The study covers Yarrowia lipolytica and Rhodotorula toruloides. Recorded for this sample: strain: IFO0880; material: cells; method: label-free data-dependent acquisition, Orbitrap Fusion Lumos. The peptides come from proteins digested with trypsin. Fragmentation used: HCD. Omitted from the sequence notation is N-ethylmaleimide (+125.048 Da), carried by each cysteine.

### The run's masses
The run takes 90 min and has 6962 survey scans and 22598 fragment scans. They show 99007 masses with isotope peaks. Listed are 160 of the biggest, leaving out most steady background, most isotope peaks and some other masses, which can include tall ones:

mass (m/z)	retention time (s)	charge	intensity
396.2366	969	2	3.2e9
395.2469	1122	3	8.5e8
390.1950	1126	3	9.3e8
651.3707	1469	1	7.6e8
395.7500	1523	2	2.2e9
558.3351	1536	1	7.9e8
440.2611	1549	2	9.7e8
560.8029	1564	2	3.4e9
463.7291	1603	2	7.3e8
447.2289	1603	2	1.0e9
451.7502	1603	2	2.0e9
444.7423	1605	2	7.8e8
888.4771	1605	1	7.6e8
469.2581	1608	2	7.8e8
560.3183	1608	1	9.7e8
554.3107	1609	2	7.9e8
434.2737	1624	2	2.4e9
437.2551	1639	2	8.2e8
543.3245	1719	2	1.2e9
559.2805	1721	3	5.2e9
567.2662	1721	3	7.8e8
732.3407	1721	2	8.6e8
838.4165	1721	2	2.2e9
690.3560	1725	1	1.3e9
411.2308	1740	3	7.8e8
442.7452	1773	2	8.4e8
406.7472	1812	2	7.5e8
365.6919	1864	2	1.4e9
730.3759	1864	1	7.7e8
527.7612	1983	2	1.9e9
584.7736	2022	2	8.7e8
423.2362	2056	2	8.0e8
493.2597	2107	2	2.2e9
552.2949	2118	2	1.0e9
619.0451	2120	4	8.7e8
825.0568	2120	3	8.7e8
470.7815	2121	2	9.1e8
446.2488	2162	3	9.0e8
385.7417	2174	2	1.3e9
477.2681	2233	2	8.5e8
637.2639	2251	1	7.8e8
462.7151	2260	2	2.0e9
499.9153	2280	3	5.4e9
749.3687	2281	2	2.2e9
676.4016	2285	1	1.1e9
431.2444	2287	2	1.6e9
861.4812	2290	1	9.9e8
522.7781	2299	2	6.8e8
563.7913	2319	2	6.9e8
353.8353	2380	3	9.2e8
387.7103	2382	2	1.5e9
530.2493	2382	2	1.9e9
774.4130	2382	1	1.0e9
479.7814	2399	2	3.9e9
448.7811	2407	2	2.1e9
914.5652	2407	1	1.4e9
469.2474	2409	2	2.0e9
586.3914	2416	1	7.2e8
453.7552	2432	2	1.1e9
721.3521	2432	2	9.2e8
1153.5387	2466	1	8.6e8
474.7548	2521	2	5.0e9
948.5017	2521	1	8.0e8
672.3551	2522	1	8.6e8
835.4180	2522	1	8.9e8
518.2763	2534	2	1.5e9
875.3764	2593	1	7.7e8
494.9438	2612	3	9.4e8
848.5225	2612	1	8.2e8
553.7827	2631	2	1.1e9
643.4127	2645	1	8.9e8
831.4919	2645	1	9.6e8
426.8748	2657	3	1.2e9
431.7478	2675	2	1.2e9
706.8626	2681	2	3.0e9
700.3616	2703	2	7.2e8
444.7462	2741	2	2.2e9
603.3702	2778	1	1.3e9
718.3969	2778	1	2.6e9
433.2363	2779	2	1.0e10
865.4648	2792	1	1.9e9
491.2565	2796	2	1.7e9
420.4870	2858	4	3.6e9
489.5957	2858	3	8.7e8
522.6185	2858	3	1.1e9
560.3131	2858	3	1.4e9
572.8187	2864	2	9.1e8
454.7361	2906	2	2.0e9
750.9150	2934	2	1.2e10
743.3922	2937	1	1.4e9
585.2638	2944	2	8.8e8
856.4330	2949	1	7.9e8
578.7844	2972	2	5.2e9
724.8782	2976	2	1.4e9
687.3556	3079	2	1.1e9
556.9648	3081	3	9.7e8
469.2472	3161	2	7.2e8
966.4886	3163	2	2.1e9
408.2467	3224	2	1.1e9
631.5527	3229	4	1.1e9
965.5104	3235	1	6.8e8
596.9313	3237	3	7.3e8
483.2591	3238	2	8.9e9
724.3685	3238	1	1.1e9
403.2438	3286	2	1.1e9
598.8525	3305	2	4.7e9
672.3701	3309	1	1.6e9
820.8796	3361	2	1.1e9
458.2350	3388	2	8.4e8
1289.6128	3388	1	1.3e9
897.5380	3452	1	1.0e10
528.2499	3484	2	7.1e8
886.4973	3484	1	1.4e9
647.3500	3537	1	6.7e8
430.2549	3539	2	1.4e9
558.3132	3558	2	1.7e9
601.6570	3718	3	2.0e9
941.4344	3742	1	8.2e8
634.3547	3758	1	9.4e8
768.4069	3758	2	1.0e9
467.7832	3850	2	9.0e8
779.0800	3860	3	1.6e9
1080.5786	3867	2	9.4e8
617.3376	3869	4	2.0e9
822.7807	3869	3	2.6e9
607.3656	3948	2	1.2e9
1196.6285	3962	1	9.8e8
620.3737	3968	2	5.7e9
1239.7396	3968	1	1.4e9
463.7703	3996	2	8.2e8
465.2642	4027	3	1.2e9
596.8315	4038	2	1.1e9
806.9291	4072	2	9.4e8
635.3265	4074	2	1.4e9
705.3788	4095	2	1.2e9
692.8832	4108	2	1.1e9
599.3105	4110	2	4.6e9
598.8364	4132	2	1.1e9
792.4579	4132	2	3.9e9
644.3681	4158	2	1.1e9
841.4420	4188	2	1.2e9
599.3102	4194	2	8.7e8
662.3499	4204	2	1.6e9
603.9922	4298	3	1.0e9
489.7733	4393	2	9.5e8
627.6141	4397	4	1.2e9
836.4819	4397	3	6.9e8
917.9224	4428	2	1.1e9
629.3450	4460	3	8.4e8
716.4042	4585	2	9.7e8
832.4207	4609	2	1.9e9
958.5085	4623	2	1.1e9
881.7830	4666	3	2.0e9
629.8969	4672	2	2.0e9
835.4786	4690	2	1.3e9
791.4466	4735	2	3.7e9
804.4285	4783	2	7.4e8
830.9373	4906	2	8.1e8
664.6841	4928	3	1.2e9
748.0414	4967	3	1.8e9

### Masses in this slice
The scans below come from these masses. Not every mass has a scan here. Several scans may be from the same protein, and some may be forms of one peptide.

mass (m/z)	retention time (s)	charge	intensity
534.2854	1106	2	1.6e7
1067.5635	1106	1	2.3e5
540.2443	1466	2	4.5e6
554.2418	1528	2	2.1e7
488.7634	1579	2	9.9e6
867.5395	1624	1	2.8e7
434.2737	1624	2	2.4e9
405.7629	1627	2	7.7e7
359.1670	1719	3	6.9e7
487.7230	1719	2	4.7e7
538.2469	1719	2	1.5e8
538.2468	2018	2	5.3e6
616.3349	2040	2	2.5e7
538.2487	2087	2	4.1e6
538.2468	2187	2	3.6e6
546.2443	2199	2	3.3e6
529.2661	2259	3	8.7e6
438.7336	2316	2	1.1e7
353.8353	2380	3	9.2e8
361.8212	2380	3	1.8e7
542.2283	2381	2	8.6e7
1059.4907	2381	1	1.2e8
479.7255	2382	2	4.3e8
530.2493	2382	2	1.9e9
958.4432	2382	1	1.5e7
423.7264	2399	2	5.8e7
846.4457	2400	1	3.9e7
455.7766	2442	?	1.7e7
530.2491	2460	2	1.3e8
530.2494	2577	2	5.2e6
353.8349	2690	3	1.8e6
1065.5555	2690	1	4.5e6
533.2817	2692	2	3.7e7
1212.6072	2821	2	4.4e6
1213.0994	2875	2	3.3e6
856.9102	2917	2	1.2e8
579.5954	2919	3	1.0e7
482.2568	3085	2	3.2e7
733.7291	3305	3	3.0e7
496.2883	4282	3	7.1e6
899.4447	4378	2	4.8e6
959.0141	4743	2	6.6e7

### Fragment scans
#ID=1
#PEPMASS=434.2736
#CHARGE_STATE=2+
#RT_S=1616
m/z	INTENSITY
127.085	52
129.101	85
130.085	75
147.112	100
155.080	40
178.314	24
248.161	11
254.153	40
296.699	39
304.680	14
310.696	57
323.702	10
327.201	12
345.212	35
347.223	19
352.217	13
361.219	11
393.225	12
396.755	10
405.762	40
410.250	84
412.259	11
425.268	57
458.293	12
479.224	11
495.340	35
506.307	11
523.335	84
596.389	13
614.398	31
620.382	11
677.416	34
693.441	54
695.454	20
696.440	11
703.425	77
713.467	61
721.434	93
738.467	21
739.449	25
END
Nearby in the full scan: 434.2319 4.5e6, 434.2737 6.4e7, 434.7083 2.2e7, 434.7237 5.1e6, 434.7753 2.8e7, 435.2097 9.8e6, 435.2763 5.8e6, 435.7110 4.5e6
Ion assignments:
ion	m/z
y1	147.11
y2	248.16
y3	345.21
y4	458.29
y5	614.40
y6	713.47
y7++	405.76
b2	155.08
b3	254.15
b4	410.25
b5	523.34
b6	620.38
b6++	310.70
b7	721.43
b7++	361.22
y1-H2O	129.10
y1-NH3	130.09
y3-H2O	327.20
y5-H2O	596.39
y6-H2O	695.45
y6-NH3	696.44
y7-H2O++	396.76
b4-NH3	393.23
b5-NH3	506.31
b7-H2O	703.43
b7-H2O++	352.22
a2	127.09
a5	495.34
a7	693.44
parent-H2O++	425.27
What it could be: {"GPVRLPTK": "99%"}
Protein: 40S ribosomal protein s20 (FGENESH: predicted gene_11.321, A0A061B3U3)

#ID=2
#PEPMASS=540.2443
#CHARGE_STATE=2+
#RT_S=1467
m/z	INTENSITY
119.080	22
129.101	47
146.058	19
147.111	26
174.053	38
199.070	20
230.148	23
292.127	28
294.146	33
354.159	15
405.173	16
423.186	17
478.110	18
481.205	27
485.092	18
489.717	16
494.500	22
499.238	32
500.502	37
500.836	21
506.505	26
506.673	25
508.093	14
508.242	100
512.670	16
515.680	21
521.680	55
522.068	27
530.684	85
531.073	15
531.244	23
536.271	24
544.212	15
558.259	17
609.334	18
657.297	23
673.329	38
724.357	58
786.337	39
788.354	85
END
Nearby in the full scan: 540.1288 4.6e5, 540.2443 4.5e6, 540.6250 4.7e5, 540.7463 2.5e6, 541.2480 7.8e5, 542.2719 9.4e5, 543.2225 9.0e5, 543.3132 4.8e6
Ion assignments:
ion	m/z
y1	147.11
y2	294.15
y3	423.19
y4	536.27
y5	673.33
y6	788.35
y7++	489.72
b2	292.13
b4	544.21
b5	657.30
b6	786.34
y1-H2O	129.10
y2-CH4SO	230.15
y3-H2O	405.17
y5-CH4SO	609.33
y6-CH4SO	724.36
y7-NH3++	481.21
parent-CH4SO++	508.24
What it could be: {"TW[+3.9949]DHLEM[+15.9949]K": "90%"}
Protein: 40S ribosomal protein s20 (FGENESH: predicted gene_11.321, A0A061B3U3)

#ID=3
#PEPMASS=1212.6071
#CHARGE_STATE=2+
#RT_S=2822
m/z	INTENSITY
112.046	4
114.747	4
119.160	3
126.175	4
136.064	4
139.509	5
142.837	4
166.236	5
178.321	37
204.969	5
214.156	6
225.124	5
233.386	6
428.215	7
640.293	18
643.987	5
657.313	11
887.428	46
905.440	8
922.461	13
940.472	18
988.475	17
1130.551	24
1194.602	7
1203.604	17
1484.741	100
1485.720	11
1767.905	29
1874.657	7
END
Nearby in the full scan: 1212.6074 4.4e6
Ion assignments:
ion	m/z
y9	887.43
y10	988.48
y12	1130.55
y16	1484.74
y19	1767.91
b4	428.22
b6	657.31
b9	940.47
b2-NH3	225.12
b6-NH3	640.29
b9-H2O	922.46
a2	214.16
parent-H2O++	1203.60
What it could be: {"QIEGQTPSVPASVAATPNGAASQSR": "90%"}
Protein: RHTO0S09e07338g1_1 (RHTO0S_09e07338g, A0A061B596)

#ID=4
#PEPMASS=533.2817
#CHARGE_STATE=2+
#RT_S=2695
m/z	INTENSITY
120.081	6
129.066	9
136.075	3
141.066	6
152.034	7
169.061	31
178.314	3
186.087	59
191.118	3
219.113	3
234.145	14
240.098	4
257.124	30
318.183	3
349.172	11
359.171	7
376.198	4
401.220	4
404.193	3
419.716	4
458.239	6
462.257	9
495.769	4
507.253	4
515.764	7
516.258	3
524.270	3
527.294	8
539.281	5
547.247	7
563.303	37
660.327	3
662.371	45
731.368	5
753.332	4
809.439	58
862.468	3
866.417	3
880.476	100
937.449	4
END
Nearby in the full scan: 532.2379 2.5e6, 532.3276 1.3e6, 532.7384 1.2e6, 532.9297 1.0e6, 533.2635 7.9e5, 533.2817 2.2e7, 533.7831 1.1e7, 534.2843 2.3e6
Ion assignments:
ion	m/z
y2	234.15
y3	349.17
y4	462.26
y5	563.30
y6	662.37
y7	809.44
y8	880.48
b2	186.09
b3	257.12
b4	404.19
y8-H2O	862.47
y9-H2O++	495.77
b2-NH3	169.06
b3-NH3	240.10
a4	376.20
internal AF-CO	191.12
internal AF	219.11
internal AFV	318.18
immonium F	120.08
What it could be: {"GQAFVTLDSK": "99%"}
Protein: RHTO0S08e05204g1_1 (RHTO0S_08e05204g, A0A061B7A1)

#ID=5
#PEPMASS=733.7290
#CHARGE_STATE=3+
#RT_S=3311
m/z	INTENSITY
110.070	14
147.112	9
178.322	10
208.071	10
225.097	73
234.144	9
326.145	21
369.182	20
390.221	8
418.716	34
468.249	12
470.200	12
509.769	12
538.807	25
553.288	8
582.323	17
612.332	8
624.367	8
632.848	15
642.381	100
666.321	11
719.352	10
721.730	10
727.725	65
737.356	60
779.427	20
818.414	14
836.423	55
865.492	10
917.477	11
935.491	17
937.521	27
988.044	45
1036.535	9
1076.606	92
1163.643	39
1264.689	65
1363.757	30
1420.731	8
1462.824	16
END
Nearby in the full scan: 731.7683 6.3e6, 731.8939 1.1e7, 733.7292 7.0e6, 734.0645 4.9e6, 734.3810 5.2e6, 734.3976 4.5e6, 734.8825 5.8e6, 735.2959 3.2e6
Ion assignments:
ion	m/z
y1	147.11
y2	234.14
y6	642.38
y7++	390.22
y10	1076.61
y10++	538.81
y11	1163.64
y11++	582.32
y12	1264.69
y12++	632.85
y13	1363.76
y14	1462.82
y17++	865.49
y19++	937.52
y20++	988.04
b2	225.10
b3	326.15
b5	470.20
b7	666.32
b8	737.36
b8++	369.18
b9	836.42
b9++	418.72
b10	935.49
b10++	468.25
b11	1036.54
b15	1420.73
y6-H2O	624.37
b8-H2O	719.35
b9-H2O	818.41
b10-H2O	917.48
b11-H2O++	509.77
b12-H2O++	553.29
parent-H2O+++	727.73
immonium H	110.07
What it could be: {"SHTSGPVAVVTSPSLHPPTLSK": "99%"}
Protein: Peroxisomal membrane protein PEX14 (FGENESH: predicted gene_13.215, A0A0K3CLI4)

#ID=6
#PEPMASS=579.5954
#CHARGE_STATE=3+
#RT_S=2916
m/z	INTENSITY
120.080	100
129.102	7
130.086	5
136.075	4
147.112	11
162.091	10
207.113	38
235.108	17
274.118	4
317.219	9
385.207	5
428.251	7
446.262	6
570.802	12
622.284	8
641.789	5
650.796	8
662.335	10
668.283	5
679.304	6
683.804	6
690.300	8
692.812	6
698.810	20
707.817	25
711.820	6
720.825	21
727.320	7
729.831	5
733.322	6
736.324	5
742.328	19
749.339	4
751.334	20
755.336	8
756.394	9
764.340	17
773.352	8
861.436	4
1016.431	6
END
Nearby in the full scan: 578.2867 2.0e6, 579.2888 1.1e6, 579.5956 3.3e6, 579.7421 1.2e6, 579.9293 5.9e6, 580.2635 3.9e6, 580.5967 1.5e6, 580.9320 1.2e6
Ion assignments: nothing assigned
What it could be: no confident match

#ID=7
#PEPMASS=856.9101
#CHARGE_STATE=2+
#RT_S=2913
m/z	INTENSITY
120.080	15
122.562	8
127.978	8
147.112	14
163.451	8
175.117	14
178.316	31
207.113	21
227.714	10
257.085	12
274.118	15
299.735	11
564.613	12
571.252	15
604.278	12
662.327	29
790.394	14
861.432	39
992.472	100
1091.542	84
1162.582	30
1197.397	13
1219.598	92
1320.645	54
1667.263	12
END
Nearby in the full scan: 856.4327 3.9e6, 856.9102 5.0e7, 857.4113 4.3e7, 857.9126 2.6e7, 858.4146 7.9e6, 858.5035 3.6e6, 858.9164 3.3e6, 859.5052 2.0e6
Ion assignments:
ion	m/z
y1	147.11
y6	662.33
y7	790.39
y8	861.43
y9	992.47
y10	1091.54
y11	1162.58
y12	1219.60
y13	1320.65
b3-H2O	274.12
b7-H2O	604.28
a2	207.11
immonium F	120.08
What it could be: {"FSGTTGAVMAQSEEGLK": "99%"}
Protein: RHTO0S08e05204g1_1 (RHTO0S_08e05204g, A0A061B7A1)

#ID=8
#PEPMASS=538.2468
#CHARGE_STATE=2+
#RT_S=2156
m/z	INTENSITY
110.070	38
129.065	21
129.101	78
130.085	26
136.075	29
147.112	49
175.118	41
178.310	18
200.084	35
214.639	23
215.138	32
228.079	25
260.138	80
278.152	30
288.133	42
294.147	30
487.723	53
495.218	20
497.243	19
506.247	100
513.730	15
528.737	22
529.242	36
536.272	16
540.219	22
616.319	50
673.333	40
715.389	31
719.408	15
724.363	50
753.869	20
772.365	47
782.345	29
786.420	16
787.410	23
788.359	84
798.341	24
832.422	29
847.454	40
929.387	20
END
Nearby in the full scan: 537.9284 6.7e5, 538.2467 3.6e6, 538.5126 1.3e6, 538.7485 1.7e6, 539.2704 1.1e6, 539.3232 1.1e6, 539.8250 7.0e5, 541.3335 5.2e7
Relative to scan 2, this peptide measures about 3.99 Da lighter. Recurring here: scan 2's y1, y2, y4, y5 and y6. Shifted by that mass, divided by the ion's charge: scan 2's b2 to 288.13, b4 to 540.22, b6 to 782.35, y7++ to 487.72.
Ion assignments:
ion	m/z
y1	147.11
y2	294.15
y4	536.27
y5	673.33
y6	788.36
y7++	487.72
b2	288.13
b4	540.22
b6	782.35
b7	929.39
y1-H2O	129.10
y1-NH3	130.09
y6-CH4SO	724.36
a2	260.14
parent-CH4SO++	506.25
parent-H2O++	529.24
internal DHLE	495.22
immonium H	110.07
What it could be: {"TWDHLEM[+15.9949]K": "99%"}
Protein: 40S ribosomal protein s20 (FGENESH: predicted gene_11.321, A0A061B3U3)

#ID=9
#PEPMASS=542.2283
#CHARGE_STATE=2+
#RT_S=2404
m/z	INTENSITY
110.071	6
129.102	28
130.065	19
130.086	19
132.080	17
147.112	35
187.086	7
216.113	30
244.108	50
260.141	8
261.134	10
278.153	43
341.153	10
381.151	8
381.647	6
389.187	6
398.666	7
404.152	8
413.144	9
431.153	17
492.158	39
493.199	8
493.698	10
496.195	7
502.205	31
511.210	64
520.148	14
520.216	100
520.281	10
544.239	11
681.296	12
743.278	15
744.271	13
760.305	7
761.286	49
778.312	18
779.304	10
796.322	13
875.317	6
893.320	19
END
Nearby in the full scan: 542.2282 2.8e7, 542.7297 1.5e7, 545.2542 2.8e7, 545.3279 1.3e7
Compared with scan 8, the neutral mass is about 7.96 Da heavier. The peaks in common include that scan's y1. Moved by the same mass: that scan's y4 to 544.24, y5 to 681.30, y6 to 796.32.
Ion assignments:
ion	m/z
y1	147.11
y2	278.15
y3	431.15
y4	544.24
y5	681.30
y5++	341.15
y6	796.32
y6++	398.67
y1-H2O	129.10
y1-NH3	130.09
y3-H2O	413.14
y6-H2O	778.31
y6-NH3	779.30
a2	260.14
internal HLE[+23.9581]	404.15
immonium H	110.07
What it could be: {"TWDHLEMK with an aluminium ion in place of three protons (+23.958 Da) (unlocalised)": "90%"}
Protein: 40S ribosomal protein s20 (FGENESH: predicted gene_11.321, A0A061B3U3)

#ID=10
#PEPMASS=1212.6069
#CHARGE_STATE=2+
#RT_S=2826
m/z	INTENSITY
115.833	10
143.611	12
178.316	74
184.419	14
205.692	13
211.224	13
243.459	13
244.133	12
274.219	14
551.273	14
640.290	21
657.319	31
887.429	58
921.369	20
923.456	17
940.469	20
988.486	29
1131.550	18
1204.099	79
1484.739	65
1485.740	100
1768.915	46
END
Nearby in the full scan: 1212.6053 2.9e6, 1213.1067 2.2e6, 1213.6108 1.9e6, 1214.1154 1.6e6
Same precursor as scan 3 and at about the same time. Shared peaks include scan 3's b6, b9, y9, y10 and y16.
Ion assignments:
ion	m/z
y9	887.43
y10	988.49
y16	1484.74
b6	657.32
b9	940.47
b6-NH3	640.29
parent-NH3++	1204.10
y16 isotope	1485.74
What it could be: {"QIEGQTPSVPASVAATPNGAASQSR": "60%", "anything else": "40%"}
Protein: RHTO0S09e07338g1_1 (RHTO0S_09e07338g, A0A061B596), if the peptide is right

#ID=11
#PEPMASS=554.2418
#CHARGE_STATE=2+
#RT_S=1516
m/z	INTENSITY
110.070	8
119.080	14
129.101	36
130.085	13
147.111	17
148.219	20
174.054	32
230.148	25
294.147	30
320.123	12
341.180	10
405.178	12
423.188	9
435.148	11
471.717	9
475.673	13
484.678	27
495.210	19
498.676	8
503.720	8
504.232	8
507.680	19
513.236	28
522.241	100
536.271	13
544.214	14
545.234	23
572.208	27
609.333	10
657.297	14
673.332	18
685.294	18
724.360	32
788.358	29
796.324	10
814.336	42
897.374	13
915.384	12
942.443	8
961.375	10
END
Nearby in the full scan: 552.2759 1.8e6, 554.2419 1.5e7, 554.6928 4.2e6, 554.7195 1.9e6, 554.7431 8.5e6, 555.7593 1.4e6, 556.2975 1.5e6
Relative to scan 8, the neutral mass is about 31.99 Da heavier. Recurring here: scan 8's y1, y2, y4, y5 and y6. Moved by the same mass, divided by the ion's charge: that scan's b2 to 320.12, b4 to 572.21, b6 to 814.34, b7 to 961.38, y7++ to 503.72.
Ion assignments:
ion	m/z
y1	147.11
y2	294.15
y3	423.19
y4	536.27
y5	673.33
y6	788.36
y7++	503.72
b2	320.12
b3	435.15
b4	572.21
b5	685.29
b6	814.34
b7	961.38
y1-H2O	129.10
y1-NH3	130.09
y2-CH4SO	230.15
y3-H2O	405.18
y5-CH4SO	609.33
y6-CH4SO	724.36
y7-CH4SO++	471.72
y7-NH3++	495.21
b6-H2O	796.32
b7-CH4SO	897.37
a4	544.21
a5	657.30
parent-CH4SO++	522.24
parent-H2O++	545.23
immonium H	110.07
What it could be: {"TW[+31.9898]DHLEM[+15.9949]K": "90%"}
Protein: 40S ribosomal protein s20 (FGENESH: predicted gene_11.321, A0A061B3U3)

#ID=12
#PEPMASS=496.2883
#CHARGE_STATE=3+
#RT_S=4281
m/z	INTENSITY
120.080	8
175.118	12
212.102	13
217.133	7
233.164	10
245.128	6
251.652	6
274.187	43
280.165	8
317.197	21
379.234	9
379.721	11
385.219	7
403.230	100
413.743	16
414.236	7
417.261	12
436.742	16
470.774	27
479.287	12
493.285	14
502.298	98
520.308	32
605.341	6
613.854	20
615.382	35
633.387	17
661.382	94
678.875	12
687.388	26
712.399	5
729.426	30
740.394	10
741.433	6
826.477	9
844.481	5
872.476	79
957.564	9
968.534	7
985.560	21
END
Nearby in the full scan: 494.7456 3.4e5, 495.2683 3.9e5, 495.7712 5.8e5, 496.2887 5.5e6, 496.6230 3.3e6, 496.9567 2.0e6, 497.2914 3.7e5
Ion assignments:
ion	m/z
y1	175.12
y2	274.19
y3	403.23
y4	502.30
y4++	251.65
y5	615.38
y6	729.43
y7	826.48
y7++	413.74
y10++	613.85
y11++	687.39
b3	417.26
b5	661.38
b6++	379.72
b7	872.48
b7++	436.74
b8	985.56
b8++	493.29
y3-H2O	385.22
y6-NH3	712.40
y10-NH3++	605.34
y11-NH3++	678.88
b8-NH3	968.53
a2	233.16
a5	633.39
a7	844.48
a8	957.56
internal PN	212.10
internal PF-CO	217.13
internal PF	245.13
immonium F	120.08
What it could be: {"LFRPFPNLVEVR": "99%"}
Protein: RHTO0S08e05204g1_1 (RHTO0S_08e05204g, A0A061B7A1)

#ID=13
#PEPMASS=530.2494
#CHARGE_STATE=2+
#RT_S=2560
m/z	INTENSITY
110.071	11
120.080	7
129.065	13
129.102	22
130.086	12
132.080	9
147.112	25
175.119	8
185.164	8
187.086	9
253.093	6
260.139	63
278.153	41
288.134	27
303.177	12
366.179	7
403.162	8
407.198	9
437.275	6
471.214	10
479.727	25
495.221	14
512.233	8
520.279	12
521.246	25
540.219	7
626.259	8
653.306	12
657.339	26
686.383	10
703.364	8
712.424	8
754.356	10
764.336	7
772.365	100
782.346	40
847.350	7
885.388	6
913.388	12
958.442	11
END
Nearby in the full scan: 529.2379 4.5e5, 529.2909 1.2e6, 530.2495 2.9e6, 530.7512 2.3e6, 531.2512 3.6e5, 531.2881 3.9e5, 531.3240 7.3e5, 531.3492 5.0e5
Against scan 8, the neutral mass is about 15.99 Da lighter. The peaks in common include scan 8's b2, b4, b6 and y1. Moved by the same mass: scan 8's b7 to 913.39, y2 to 278.15, y4 to 520.28, y5 to 657.34, y6 to 772.37.
Ion assignments:
ion	m/z
y1	147.11
y2	278.15
y3	407.20
y4	520.28
y5	657.34
y6	772.37
y7	958.44
y7++	479.73
b2	288.13
b3	403.16
b4	540.22
b5	653.31
b6	782.35
b7	913.39
y1-H2O	129.10
y1-NH3	130.09
y6-H2O	754.36
y7-NH3++	471.21
b6-H2O	764.34
a2	260.14
a7	885.39
parent-H2O++	521.25
internal DH	253.09
internal DHL	366.18
internal DHLE	495.22
immonium H	110.07
What it could be: {"TWDHLEMK": "99%"}
Protein: 40S ribosomal protein s20 (FGENESH: predicted gene_11.321, A0A061B3U3)

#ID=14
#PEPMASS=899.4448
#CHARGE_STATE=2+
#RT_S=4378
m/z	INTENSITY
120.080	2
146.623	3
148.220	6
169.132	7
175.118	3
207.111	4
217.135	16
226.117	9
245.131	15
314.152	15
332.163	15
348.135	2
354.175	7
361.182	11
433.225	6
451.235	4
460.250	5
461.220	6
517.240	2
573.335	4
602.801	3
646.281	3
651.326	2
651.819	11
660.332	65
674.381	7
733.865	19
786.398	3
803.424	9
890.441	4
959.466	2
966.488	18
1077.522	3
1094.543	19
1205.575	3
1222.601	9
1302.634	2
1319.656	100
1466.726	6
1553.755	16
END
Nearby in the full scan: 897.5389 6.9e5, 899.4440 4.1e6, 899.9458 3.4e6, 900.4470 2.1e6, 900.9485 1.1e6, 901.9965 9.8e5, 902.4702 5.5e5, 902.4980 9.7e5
Ion assignments:
ion	m/z
y1	175.12
y3	361.18
y4	460.25
y5	573.34
y6	674.38
y7	803.42
y8	966.49
y9	1094.54
y10	1222.60
y11	1319.66
y11++	660.33
y12	1466.73
y12++	733.87
y13	1553.76
b2	245.13
b3	332.16
y7-NH3	786.40
y9-NH3	1077.52
y10-NH3	1205.58
y10-H2O++	602.80
y11-NH3	1302.63
y11-H2O++	651.33
y11-NH3++	651.82
b3-H2O	314.15
b4-H2O	461.22
a2	217.14
parent-H2O++	890.44
internal PQ	226.12
internal PQQ	354.18
internal PQQY	517.24
internal PQQYE	646.28
immonium F	120.08
What it could be: {"IMSFPQQYETLVGER": "99%"}
Protein: RHTO0S09e07338g1_1 (RHTO0S_09e07338g, A0A061B596)

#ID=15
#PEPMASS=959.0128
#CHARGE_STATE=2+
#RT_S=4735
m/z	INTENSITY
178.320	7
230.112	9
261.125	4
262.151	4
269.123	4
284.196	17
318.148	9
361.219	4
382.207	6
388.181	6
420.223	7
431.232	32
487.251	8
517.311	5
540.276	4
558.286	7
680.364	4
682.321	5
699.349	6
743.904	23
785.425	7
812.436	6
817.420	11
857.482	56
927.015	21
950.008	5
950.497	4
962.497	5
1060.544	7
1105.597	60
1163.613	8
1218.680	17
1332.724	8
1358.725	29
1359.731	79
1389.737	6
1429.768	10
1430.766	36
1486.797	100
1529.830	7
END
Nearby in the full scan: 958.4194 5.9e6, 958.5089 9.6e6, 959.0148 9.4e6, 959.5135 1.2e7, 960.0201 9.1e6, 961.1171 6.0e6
Ion assignments:
ion	m/z
y2	262.15
y3	361.22
y5	517.31
y9	857.48
y11	1105.60
y12	1218.68
y13	1332.72
y14	1389.74
y15	1486.80
y15++	743.90
y16++	817.42
b3	284.20
b4	431.23
b7	699.35
b8	812.44
b10	1060.54
y16-CH4SO++	785.43
b7-NH3	682.32
parent-CH4SO++	927.02
parent-H2O++	950.01
parent-NH3++	950.50
internal IM[+15.9949]	261.13
internal PGN	269.12
internal GIM[+15.9949]	318.15
internal PGNI	382.21
What it could be: {"IGIM[+15.9949]PGNIFTPGSVGVVSR": "99%"}
Protein: Succinate--CoA ligase [ADP-forming] subunit alpha, mitochondrial (Rt10032_c07g3128, A0A511KFG5)

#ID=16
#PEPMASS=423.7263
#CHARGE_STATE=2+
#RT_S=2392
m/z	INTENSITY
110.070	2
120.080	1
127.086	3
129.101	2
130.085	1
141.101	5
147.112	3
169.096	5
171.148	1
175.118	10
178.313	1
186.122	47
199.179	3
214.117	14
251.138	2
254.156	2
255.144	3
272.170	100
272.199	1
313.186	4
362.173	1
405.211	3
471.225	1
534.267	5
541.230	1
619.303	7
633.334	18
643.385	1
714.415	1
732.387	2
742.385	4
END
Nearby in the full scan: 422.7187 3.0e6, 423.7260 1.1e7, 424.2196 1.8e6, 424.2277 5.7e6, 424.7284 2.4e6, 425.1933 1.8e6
Ion assignments:
ion	m/z
y1	175.12
y2	272.17
y4	534.27
y5	633.33
b2	214.12
b3	313.19
y2-NH3	255.14
a2	186.12
internal VFD	362.17
immonium F	120.08
What it could be: {"NVVFDPR": "90%"}
Protein: T-complex protein 1 subunit gamma (AAT19DRAFT_15715, A0A2T0A4M0)

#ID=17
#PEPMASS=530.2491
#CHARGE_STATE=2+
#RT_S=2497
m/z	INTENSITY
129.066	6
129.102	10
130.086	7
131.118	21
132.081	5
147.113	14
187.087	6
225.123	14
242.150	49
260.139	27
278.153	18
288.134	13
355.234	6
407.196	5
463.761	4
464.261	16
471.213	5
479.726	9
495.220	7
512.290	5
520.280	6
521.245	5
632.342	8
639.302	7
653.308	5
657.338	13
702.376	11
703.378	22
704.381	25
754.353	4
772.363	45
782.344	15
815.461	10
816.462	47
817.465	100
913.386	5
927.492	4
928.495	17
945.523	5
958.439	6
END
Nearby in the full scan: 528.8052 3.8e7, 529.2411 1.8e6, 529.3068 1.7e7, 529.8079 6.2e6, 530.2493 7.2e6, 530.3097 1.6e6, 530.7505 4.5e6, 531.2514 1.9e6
The same precursor as scan 13. Shared peaks include scan 13's y1, y2, y3, y4, y5, y6, y7 and y7++.
Ion assignments:
ion	m/z
y1	147.11
y2	278.15
y3	407.20
y4	520.28
y5	657.34
y6	772.36
y7	958.44
y7++	479.73
b2	288.13
b5	653.31
b6	782.34
b7	913.39
y1-H2O	129.10
y1-NH3	130.09
y6-H2O	754.35
y7-NH3++	471.21
a2	260.14
parent-H2O++	521.25
internal DHLE	495.22
What it could be: {"TWDHLEMK": "99%"}
Protein: 40S ribosomal protein s20 (FGENESH: predicted gene_11.321, A0A061B3U3)

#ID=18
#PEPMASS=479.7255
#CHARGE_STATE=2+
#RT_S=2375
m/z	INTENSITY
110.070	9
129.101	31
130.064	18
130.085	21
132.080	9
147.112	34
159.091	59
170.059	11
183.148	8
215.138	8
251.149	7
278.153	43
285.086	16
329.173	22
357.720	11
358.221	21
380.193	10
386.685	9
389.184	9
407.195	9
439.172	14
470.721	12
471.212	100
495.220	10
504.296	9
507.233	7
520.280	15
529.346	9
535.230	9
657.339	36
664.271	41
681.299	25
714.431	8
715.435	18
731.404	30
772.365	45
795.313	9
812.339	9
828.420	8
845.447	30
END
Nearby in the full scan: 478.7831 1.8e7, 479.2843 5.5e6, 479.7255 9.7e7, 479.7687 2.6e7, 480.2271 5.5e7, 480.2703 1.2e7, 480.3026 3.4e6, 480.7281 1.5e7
Relative to scan 17, this peptide measures about 101.05 Da lighter. The peaks in common include that scan's y1, y2, y3, y4, y5 and y6. Shifted by that mass: that scan's b6 to 681.30 (b5 here), b7 to 812.34 (b6 here).
Ion assignments:
ion	m/z
y1	147.11
y2	278.15
y3	407.20
y4	520.28
y5	657.34
y5++	329.17
y6	772.37
y6++	386.69
b3	439.17
b5	681.30
b6	812.34
y1-H2O	129.10
y1-NH3	130.09
y3-H2O	389.18
parent-H2O++	470.72
parent-NH3++	471.21
internal HL	251.15
internal HLE	380.19
internal DHLE	495.22
immonium H	110.07
immonium W	159.09
What it could be: {"WDHLEMK": "99%"}
Protein: 40S ribosomal protein s20 (FGENESH: predicted gene_11.321, A0A061B3U3)

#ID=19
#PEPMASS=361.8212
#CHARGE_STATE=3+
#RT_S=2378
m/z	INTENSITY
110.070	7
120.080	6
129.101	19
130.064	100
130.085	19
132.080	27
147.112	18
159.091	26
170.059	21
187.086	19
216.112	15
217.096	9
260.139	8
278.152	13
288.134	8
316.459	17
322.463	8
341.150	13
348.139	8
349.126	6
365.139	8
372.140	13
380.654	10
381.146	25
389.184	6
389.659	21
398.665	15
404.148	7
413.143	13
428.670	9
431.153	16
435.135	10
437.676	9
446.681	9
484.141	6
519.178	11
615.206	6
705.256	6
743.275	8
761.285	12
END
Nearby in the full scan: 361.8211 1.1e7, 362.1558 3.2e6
The same neutral mass as scan 9, at another charge and at about the same time. Recurring here: scan 9's y1, y2, y3, y5++ and y6++.
Ion assignments:
ion	m/z
y1	147.11
y2	278.15
y3	431.15
y5++	341.15
y6++	398.67
b2	288.13
y1-H2O	129.10
y1-NH3	130.09
y3-H2O	413.14
y6-H2O++	389.66
a2	260.14
internal HLE[+23.9581]	404.15
internal DHLE[+23.9581]	519.18
immonium H	110.07
immonium W	159.09
What it could be: {"TWDHLEMK and an aluminium ion in place of three protons (+23.958 Da), position not fixed by the fragments": "90%"}
Protein: 40S ribosomal protein s20 (FGENESH: predicted gene_11.321, A0A061B3U3)

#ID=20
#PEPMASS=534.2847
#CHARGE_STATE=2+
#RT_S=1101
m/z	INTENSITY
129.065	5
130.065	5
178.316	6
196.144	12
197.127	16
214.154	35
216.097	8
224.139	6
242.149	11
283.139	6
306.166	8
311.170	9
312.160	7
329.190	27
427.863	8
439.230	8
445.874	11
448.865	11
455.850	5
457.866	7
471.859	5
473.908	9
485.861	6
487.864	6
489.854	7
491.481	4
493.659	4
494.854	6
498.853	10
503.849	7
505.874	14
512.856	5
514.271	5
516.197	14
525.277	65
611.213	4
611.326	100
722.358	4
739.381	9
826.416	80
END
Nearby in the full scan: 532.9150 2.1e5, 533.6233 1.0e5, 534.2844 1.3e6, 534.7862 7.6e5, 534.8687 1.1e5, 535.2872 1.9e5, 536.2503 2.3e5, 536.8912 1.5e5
Ion assignments:
ion	m/z
y3	329.19
y5	514.27
y6++	306.17
y8	826.42
b2	242.15
b7	739.38
b2-H2O	224.14
b3-H2O	311.17
b3-NH3	312.16
b4-H2O	439.23
b7-NH3	722.36
a2	214.15
parent-H2O++	525.28
internal SQ	216.10
internal QPG	283.14
What it could be: {"QISQPGQPGR": "99%"}
Protein: WD40-repeat-containing domain protein (AAT19DRAFT_13671, A0A2T0ACB2)

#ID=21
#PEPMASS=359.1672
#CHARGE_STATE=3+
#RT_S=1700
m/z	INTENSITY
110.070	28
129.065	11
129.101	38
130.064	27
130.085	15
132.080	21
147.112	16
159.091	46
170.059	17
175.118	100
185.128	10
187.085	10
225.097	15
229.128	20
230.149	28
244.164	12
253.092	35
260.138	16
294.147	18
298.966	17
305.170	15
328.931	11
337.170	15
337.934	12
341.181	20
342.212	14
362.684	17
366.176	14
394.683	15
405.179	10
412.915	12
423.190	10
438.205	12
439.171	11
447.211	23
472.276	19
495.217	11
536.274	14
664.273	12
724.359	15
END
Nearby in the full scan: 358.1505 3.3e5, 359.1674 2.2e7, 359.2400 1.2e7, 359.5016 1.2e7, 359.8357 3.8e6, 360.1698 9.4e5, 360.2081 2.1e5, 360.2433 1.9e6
Same neutral mass as scan 8, in a different charge state, but 8 min earlier. Shared peaks include that scan's y1, y2 and y4.
Ion assignments:
ion	m/z
y1	147.11
y2	294.15
y3	423.19
y4	536.27
y5++	337.17
y6++	394.68
y1-H2O	129.10
y1-NH3	130.09
y2-CH4SO	230.15
y3-H2O	405.18
y4-CH4SO	472.28
y5-CH4SO++	305.17
y6-CH4SO	724.36
y6-CH4SO++	362.68
a2	260.14
internal DHL	366.18
internal WDH	439.17
internal DHLE	495.22
immonium H	110.07
immonium W	159.09
What it could be: {"TWDHLEM[+15.9949]K": "99%"}
Protein: 40S ribosomal protein s20 (FGENESH: predicted gene_11.321, A0A061B3U3)

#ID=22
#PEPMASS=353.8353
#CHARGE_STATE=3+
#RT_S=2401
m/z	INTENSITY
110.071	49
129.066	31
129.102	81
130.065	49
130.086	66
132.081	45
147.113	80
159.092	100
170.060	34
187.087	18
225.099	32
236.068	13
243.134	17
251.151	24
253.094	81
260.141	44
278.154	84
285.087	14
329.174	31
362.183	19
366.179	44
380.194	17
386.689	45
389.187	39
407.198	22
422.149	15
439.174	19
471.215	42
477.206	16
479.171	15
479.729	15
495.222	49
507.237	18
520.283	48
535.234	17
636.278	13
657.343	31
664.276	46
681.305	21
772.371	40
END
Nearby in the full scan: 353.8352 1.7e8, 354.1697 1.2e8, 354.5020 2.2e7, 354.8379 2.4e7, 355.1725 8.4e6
Same neutral mass as scan 13, at another charge, but 3 min earlier. The peaks in common include that scan's y1, y2, y3, y4, y5, y6 and y7++.
Ion assignments:
ion	m/z
y1	147.11
y2	278.15
y3	407.20
y4	520.28
y5	657.34
y5++	329.17
y6	772.37
y6++	386.69
y7++	479.73
y1-H2O	129.10
y1-NH3	130.09
y3-H2O	389.19
y7-NH3++	471.22
a2	260.14
internal DH-CO	225.10
internal LE	243.13
internal HL	251.15
internal DH	253.09
internal HLE-H2O	362.18
internal DHL	366.18
internal HLE	380.19
internal WDH	439.17
internal DHLE	495.22
immonium H	110.07
immonium W	159.09
What it could be: {"TWDHLEMK": "99%"}
Protein: 40S ribosomal protein s20 (FGENESH: predicted gene_11.321, A0A061B3U3)

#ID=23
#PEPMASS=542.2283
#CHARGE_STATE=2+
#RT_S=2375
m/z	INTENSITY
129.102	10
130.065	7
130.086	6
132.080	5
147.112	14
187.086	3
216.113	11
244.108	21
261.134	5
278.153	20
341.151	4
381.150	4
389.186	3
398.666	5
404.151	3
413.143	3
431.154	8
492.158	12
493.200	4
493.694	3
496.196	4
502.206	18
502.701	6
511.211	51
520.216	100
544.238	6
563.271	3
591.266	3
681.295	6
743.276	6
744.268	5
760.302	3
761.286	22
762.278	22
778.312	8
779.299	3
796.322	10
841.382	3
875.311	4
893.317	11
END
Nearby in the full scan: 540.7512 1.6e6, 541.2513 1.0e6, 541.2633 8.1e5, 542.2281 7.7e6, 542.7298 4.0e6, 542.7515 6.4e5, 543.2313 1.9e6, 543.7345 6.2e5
Same precursor as scan 9 and at about the same time. Shared peaks include scan 9's y1, y2, y3, y4, y5, y5++, y6 and y6++.
Ion assignments:
ion	m/z
y1	147.11
y2	278.15
y3	431.15
y4	544.24
y5	681.30
y5++	341.15
y6	796.32
y6++	398.67
y1-H2O	129.10
y1-NH3	130.09
y3-H2O	413.14
y6-H2O	778.31
y6-NH3	779.30
internal HLE[+23.9581]	404.15
What it could be: {"TWDHLEMK plus an aluminium ion in place of three protons (+23.958 Da), site not determined": "90%"}
Protein: 40S ribosomal protein s20 (FGENESH: predicted gene_11.321, A0A061B3U3)

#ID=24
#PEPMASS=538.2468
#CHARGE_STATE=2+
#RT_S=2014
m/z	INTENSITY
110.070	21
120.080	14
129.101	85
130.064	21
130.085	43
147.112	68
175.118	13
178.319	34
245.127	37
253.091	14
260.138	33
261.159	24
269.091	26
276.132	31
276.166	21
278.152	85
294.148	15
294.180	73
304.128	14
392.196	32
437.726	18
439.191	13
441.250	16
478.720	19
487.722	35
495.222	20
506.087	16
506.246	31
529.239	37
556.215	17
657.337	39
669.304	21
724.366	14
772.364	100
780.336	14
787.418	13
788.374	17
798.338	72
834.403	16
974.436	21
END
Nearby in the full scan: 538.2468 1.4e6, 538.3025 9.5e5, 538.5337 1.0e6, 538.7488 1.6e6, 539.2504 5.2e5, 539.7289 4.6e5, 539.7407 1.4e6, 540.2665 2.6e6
Relative to scan 13, the neutral mass is about 15.99 Da heavier. Shared peaks include that scan's y1, y2, y5 and y6. Shifted by that mass, divided by the ion's charge: that scan's b2 to 304.13, b4 to 556.22, b6 to 798.34, y7 to 974.44, y7++ to 487.72.
Ion assignments:
ion	m/z
y1	147.11
y2	278.15
y5	657.34
y6	772.36
y7	974.44
y7++	487.72
b2	304.13
b4	556.22
b6	798.34
y1-H2O	129.10
y1-NH3	130.09
y7-H2O++	478.72
b6-H2O	780.34
a2	276.13
parent-H2O++	529.24
internal DH	253.09
immonium H	110.07
What it could be: {"TW[+15.9949]DHLEMK": "90%"}
Protein: 40S ribosomal protein s20 (FGENESH: predicted gene_11.321, A0A061B3U3)

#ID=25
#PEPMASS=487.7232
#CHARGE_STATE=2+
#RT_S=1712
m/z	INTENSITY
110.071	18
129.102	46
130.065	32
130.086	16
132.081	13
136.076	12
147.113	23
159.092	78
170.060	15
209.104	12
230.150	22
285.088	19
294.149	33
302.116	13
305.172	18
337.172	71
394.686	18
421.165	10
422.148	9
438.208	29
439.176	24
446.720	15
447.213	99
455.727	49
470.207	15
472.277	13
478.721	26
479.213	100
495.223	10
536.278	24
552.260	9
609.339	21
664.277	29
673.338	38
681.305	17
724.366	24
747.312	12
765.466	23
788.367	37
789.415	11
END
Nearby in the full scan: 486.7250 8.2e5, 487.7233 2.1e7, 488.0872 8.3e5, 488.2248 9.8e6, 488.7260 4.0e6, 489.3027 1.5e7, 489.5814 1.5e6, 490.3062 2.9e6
Against scan 18, the neutral mass is about 16.00 Da heavier. The peaks in common include scan 18's b3, b5 and y1. Shifted by that mass, divided by the ion's charge: scan 18's y2 to 294.15, y4 to 536.28, y5 to 673.34, y5++ to 337.17, y6 to 788.37.
Ion assignments:
ion	m/z
y1	147.11
y2	294.15
y4	536.28
y5	673.34
y5++	337.17
y6	788.37
y6++	394.69
b2	302.12
b3	439.18
b4	552.26
b5	681.31
y1-H2O	129.10
y1-NH3	130.09
y2-CH4SO	230.15
y4-CH4SO	472.28
y5-CH4SO	609.34
y5-CH4SO++	305.17
y6-CH4SO	724.37
b3-H2O	421.17
parent-CH4SO++	455.73
parent-H2O++	478.72
parent-NH3++	479.21
internal DHLE	495.22
immonium H	110.07
immonium W	159.09
What it could be: {"WDHLEM[+15.9949]K": "99%"}
Protein: 40S ribosomal protein s20 (FGENESH: predicted gene_11.321, A0A061B3U3)

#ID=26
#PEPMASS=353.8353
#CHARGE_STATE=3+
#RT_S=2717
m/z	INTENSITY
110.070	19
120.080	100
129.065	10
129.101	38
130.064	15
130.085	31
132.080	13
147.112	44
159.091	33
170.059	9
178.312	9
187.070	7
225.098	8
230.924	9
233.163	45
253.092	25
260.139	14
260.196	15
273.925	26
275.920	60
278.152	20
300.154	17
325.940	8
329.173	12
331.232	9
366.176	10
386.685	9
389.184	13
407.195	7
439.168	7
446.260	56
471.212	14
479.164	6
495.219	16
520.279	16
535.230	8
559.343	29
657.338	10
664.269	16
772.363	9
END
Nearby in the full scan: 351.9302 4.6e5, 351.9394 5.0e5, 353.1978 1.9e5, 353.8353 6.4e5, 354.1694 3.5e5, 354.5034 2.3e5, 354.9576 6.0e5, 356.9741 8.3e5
Same precursor as scan 22, but 5 min later. The peaks in common include scan 22's y1, y2, y3, y4, y5, y5++, y6 and y6++.
Ion assignments:
ion	m/z
y1	147.11
y2	278.15
y3	407.20
y4	520.28
y5	657.34
y5++	329.17
y6	772.36
y6++	386.69
y1-H2O	129.10
y1-NH3	130.09
y3-H2O	389.18
y7-NH3++	471.21
a2	260.14
internal DHL	366.18
internal WDH	439.17
internal DHLE	495.22
immonium H	110.07
immonium W	159.09
What it could be: {"TWDHLEMK": "99%"}
Protein: 40S ribosomal protein s20 (FGENESH: predicted gene_11.321, A0A061B3U3)

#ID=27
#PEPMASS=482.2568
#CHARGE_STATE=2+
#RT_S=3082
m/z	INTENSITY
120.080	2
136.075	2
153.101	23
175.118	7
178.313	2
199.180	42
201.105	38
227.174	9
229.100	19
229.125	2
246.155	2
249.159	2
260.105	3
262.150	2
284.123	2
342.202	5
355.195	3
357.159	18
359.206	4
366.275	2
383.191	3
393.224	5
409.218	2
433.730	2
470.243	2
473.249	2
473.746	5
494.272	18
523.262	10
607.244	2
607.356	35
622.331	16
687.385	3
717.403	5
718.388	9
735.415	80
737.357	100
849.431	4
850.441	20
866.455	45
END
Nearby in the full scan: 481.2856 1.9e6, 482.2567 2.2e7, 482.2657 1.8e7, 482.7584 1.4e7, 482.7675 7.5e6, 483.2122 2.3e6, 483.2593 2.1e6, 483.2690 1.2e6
Ion assignments:
ion	m/z
y1	175.12
y2	246.16
y3	393.22
y4	494.27
y5	607.36
y6	735.42
y7	866.46
y7++	433.73
b2	229.10
b3	357.16
b4	470.24
y6-H2O	717.40
y6-NH3	718.39
y6-H2O++	359.21
y7-NH3	849.43
a2	201.11
parent-H2O++	473.25
parent-NH3++	473.75
internal MQ	260.11
immonium F	120.08
What it could be: {"PMQLTFAR": "99%"}
Protein: RHTO0S08e05204g1_1 (RHTO0S_08e05204g, A0A061B7A1)

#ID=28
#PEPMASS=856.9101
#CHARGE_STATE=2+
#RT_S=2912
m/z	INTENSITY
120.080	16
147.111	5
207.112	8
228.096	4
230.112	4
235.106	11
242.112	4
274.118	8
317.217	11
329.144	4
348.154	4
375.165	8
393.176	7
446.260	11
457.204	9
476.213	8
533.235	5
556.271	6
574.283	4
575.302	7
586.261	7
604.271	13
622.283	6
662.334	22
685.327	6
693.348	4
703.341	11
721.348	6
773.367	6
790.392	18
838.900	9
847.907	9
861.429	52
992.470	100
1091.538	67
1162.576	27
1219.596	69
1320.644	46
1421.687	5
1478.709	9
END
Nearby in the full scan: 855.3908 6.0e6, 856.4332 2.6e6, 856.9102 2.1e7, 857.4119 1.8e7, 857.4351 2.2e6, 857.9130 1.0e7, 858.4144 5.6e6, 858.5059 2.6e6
The same precursor as scan 7 and at about the same time. Recurring here: that scan's y6, y7, y8, y9, y10, y11, y12 and y13.
Ion assignments:
ion	m/z
y1	147.11
y3	317.22
y4	446.26
y5	575.30
y6	662.33
y7	790.39
y8	861.43
y9	992.47
y10	1091.54
y11	1162.58
y12	1219.60
y13	1320.64
y14	1421.69
y15	1478.71
b2	235.11
b4	393.18
b7	622.28
b8	721.35
y7-NH3	773.37
b3-H2O	274.12
b4-H2O	375.17
b5-H2O	476.21
b6-H2O	533.24
b7-H2O	604.27
b8-H2O	703.34
a2	207.11
parent-H2O++	847.91
internal TGA	230.11
immonium F	120.08
What it could be: {"FSGTTGAVMAQSEEGLK": "99%"}
Protein: RHTO0S08e05204g1_1 (RHTO0S_08e05204g, A0A061B7A1)

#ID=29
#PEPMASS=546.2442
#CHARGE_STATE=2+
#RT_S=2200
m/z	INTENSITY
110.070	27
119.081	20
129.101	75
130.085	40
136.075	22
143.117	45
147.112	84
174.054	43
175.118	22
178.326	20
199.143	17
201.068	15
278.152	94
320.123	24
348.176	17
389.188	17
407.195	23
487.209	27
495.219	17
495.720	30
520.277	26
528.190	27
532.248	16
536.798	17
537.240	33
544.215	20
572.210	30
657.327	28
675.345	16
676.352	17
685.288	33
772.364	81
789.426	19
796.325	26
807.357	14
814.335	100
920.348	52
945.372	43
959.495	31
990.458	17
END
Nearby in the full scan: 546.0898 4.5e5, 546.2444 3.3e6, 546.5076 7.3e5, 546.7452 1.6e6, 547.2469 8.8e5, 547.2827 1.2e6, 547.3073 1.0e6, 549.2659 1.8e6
Relative to scan 11, this peptide measures about 16.00 Da lighter. Recurring here: that scan's b2, b4, b5, b6 and y1. Moved by the same mass: that scan's b7 to 945.37, y2 to 278.15, y3 to 407.20, y4 to 520.28, y6 to 772.36.
Ion assignments:
ion	m/z
y1	147.11
y2	278.15
y3	407.20
y4	520.28
y6	772.36
y7++	495.72
b2	320.12
b4	572.21
b5	685.29
b6	814.34
b7	945.37
y1-H2O	129.10
y1-NH3	130.09
y3-H2O	389.19
y7-NH3++	487.21
b6-H2O	796.33
a4	544.22
parent-H2O++	537.24
internal DHLE	495.22
immonium H	110.07
What it could be: {"TW[+31.9898]DHLEMK": "90%"}
Protein: 40S ribosomal protein s20 (FGENESH: predicted gene_11.321, A0A061B3U3)

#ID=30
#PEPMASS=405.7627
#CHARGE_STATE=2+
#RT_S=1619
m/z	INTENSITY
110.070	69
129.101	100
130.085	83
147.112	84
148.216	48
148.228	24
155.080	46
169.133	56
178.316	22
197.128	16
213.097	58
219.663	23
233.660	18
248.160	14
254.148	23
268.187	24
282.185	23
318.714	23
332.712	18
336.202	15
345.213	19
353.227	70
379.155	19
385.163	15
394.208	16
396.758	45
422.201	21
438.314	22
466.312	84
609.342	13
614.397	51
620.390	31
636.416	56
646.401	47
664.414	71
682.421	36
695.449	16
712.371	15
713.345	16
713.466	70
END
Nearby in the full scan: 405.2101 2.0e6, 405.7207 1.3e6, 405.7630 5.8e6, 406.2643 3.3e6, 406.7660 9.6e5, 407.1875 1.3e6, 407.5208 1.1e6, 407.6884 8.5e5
Compared with scan 1, this peptide measures about 57.02 Da lighter. The peaks in common include scan 1's y1, y2, y3, y5 and y6. Shifted by that mass, divided by the ion's charge: scan 1's b3 to 197.13 (b2 here), b4 to 353.23 (b3 here), b5 to 466.31 (b4 here), b6++ to 282.19 (b5++ here), b7 to 664.41 (b6 here).
Ion assignments:
ion	m/z
y1	147.11
y2	248.16
y3	345.21
y5	614.40
y6	713.47
b2	197.13
b3	353.23
b4	466.31
b4++	233.66
b5++	282.19
b6	664.41
b6++	332.71
y1-H2O	129.10
y1-NH3	130.09
y6-H2O	695.45
b3-NH3	336.20
b6-H2O	646.40
a2	169.13
a4	438.31
a6	636.42
parent-H2O++	396.76
What it could be: {"PVRLPTK": "98%"}
Protein: 40S ribosomal protein s20 (FGENESH: predicted gene_11.321, A0A061B3U3)

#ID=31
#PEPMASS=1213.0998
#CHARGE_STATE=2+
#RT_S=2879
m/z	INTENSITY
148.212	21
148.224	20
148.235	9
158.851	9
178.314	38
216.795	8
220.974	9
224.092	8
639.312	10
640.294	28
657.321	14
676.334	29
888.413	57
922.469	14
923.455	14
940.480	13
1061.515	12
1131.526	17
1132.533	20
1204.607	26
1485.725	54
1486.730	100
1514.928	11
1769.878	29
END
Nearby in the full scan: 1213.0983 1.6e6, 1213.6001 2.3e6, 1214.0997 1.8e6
Against scan 3, this peptide measures about 0.99 Da heavier. The peaks in common include that scan's b6 and b9. Moved by the same mass: scan 3's y9 to 888.41, y12 to 1131.53, y16 to 1485.73.
Ion assignments:
ion	m/z
y7	676.33
y9	888.41
y12	1131.53
y16	1485.73
b6	657.32
b9	940.48
b6-H2O	639.31
b6-NH3	640.29
b9-H2O	922.47
b9-NH3	923.46
y12 isotope	1132.53
What it could be: {"QIEGQTPSVPASVAATPN[+0.9840]GAASQSR": "60%", "anything else": "40%"}
Protein: RHTO0S09e07338g1_1 (RHTO0S_09e07338g, A0A061B596), if the peptide is right

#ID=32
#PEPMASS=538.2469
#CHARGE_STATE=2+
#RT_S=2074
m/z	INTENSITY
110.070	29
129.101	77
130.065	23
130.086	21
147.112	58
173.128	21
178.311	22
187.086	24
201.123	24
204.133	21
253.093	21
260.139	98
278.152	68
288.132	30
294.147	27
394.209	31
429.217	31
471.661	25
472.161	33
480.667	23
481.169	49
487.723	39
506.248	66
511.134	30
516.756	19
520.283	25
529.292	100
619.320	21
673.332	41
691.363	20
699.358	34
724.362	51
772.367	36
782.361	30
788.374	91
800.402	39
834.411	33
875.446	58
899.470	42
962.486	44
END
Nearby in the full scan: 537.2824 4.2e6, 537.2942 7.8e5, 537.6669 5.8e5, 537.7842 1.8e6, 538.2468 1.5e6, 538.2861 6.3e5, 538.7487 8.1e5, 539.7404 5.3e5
The same precursor as scan 8. Shared peaks include scan 8's b2, b6, y1, y2, y5, y6 and y7++.
Ion assignments:
ion	m/z
y1	147.11
y2	294.15
y5	673.33
y6	788.37
y7++	487.72
b2	288.13
b6	782.36
y1-H2O	129.10
y1-NH3	130.09
y6-CH4SO	724.36
a2	260.14
parent-CH4SO++	506.25
immonium H	110.07
What it could be: {"TWDHLEM[+15.9949]K": "98%"}
Protein: 40S ribosomal protein s20 (FGENESH: predicted gene_11.321, A0A061B3U3)

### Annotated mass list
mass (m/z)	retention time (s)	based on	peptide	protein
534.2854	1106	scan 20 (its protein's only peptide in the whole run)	QISQPGQPGR	WD40-repeat-containing domain protein (A0A2T0ACB2) (rests on one peptide)
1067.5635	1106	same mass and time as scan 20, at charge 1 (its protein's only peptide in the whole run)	QISQPGQPGR	WD40-repeat-containing domain protein (A0A2T0ACB2) (rests on one peptide)
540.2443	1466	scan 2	TW[+3.9949]DHLEM[+15.9949]K	40S ribosomal protein s20 (A0A061B3U3)
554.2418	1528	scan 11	TW[+31.9898]DHLEM[+15.9949]K	40S ribosomal protein s20 (A0A061B3U3)
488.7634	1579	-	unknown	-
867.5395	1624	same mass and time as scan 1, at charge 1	GPVRLPTK	40S ribosomal protein s20 (A0A061B3U3)
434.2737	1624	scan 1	GPVRLPTK	40S ribosomal protein s20 (A0A061B3U3)
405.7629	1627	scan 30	PVRLPTK	40S ribosomal protein s20 (A0A061B3U3)
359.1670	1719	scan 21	TWDHLEM[+15.9949]K	40S ribosomal protein s20 (A0A061B3U3)
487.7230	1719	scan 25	WDHLEM[+15.9949]K	40S ribosomal protein s20 (A0A061B3U3)
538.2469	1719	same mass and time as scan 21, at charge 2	TWDHLEM[+15.9949]K	40S ribosomal protein s20 (A0A061B3U3)
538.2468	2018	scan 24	TW[+15.9949]DHLEMK	40S ribosomal protein s20 (A0A061B3U3)
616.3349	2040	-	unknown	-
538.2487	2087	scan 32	TWDHLEM[+15.9949]K	40S ribosomal protein s20 (A0A061B3U3)
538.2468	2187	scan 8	TWDHLEM[+15.9949]K	40S ribosomal protein s20 (A0A061B3U3)
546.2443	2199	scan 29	TW[+31.9898]DHLEMK	40S ribosomal protein s20 (A0A061B3U3)
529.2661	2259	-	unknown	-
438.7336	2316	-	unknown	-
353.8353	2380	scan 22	TWDHLEMK	40S ribosomal protein s20 (A0A061B3U3)
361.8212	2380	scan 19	TWDHLEMK with an aluminium ion in place of three protons (+23.958 Da); the site is not settled	40S ribosomal protein s20 (A0A061B3U3)
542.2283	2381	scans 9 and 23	TWDHLEMK, carrying an aluminium ion in place of three protons (+23.958 Da) at an undetermined site	40S ribosomal protein s20 (A0A061B3U3)
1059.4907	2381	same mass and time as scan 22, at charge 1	TWDHLEMK	40S ribosomal protein s20 (A0A061B3U3)
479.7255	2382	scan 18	WDHLEMK	40S ribosomal protein s20 (A0A061B3U3)
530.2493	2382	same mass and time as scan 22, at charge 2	TWDHLEMK	40S ribosomal protein s20 (A0A061B3U3)
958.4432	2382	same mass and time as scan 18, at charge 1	WDHLEMK	40S ribosomal protein s20 (A0A061B3U3)
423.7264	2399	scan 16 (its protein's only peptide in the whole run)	NVVFDPR	T-complex protein 1 subunit gamma (A0A2T0A4M0) (rests on one peptide)
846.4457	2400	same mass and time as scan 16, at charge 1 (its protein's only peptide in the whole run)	NVVFDPR	T-complex protein 1 subunit gamma (A0A2T0A4M0) (rests on one peptide)
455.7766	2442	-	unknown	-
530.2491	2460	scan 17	TWDHLEMK	40S ribosomal protein s20 (A0A061B3U3)
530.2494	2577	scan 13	TWDHLEMK	40S ribosomal protein s20 (A0A061B3U3)
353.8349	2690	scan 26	TWDHLEMK	40S ribosomal protein s20 (A0A061B3U3)
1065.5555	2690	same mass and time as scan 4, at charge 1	GQAFVTLDSK	RHTO0S08e05204g1_1 (A0A061B7A1)
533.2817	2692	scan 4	GQAFVTLDSK	RHTO0S08e05204g1_1 (A0A061B7A1)
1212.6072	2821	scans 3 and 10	QIEGQTPSVPASVAATPNGAASQSR	RHTO0S09e07338g1_1 (A0A061B596)
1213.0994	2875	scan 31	QIEGQTPSVPASVAATPN[+0.9840]GAASQSR (uncertain)	RHTO0S09e07338g1_1 (A0A061B596), if the peptide is right
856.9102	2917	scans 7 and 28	FSGTTGAVMAQSEEGLK	RHTO0S08e05204g1_1 (A0A061B7A1)
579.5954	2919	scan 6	unknown	-
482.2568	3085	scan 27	PMQLTFAR	RHTO0S08e05204g1_1 (A0A061B7A1)
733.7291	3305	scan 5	SHTSGPVAVVTSPSLHPPTLSK	Peroxisomal membrane protein PEX14 (A0A0K3CLI4)
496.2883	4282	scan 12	LFRPFPNLVEVR	RHTO0S08e05204g1_1 (A0A061B7A1)
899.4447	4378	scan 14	IMSFPQQYETLVGER	RHTO0S09e07338g1_1 (A0A061B596)
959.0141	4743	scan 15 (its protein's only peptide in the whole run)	IGIM[+15.9949]PGNIFTPGSVGVVSR	Succinate--CoA ligase [ADP-forming] subunit alpha, mitochondrial (A0A511KFG5) (rests on one peptide)

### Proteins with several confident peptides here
- Scans 1, 2, 8, 9, 11, 13, 17, 18, 19, 21, 22, 23, 24, 25, 26, 29, 30 and 32: 4 peptides of 40S ribosomal protein s20 (FGENESH: predicted gene_11.321, A0A061B3U3). These scans cover residues 57-64 and 81-88 of its 123 residues.
- Scans 3 and 14: 2 peptides of RHTO0S09e07338g1_1 (RHTO0S_09e07338g, A0A061B596). These scans cover residues 776-790 and 892-916 of its 967 residues. Scans 10 and 31 may belong here too.
- Scans 4, 7, 12, 27 and 28: 4 peptides of RHTO0S08e05204g1_1 (RHTO0S_08e05204g, A0A061B7A1). These scans cover residues 99-108, 127-134, 231-242 and 273-289 of its 298 residues.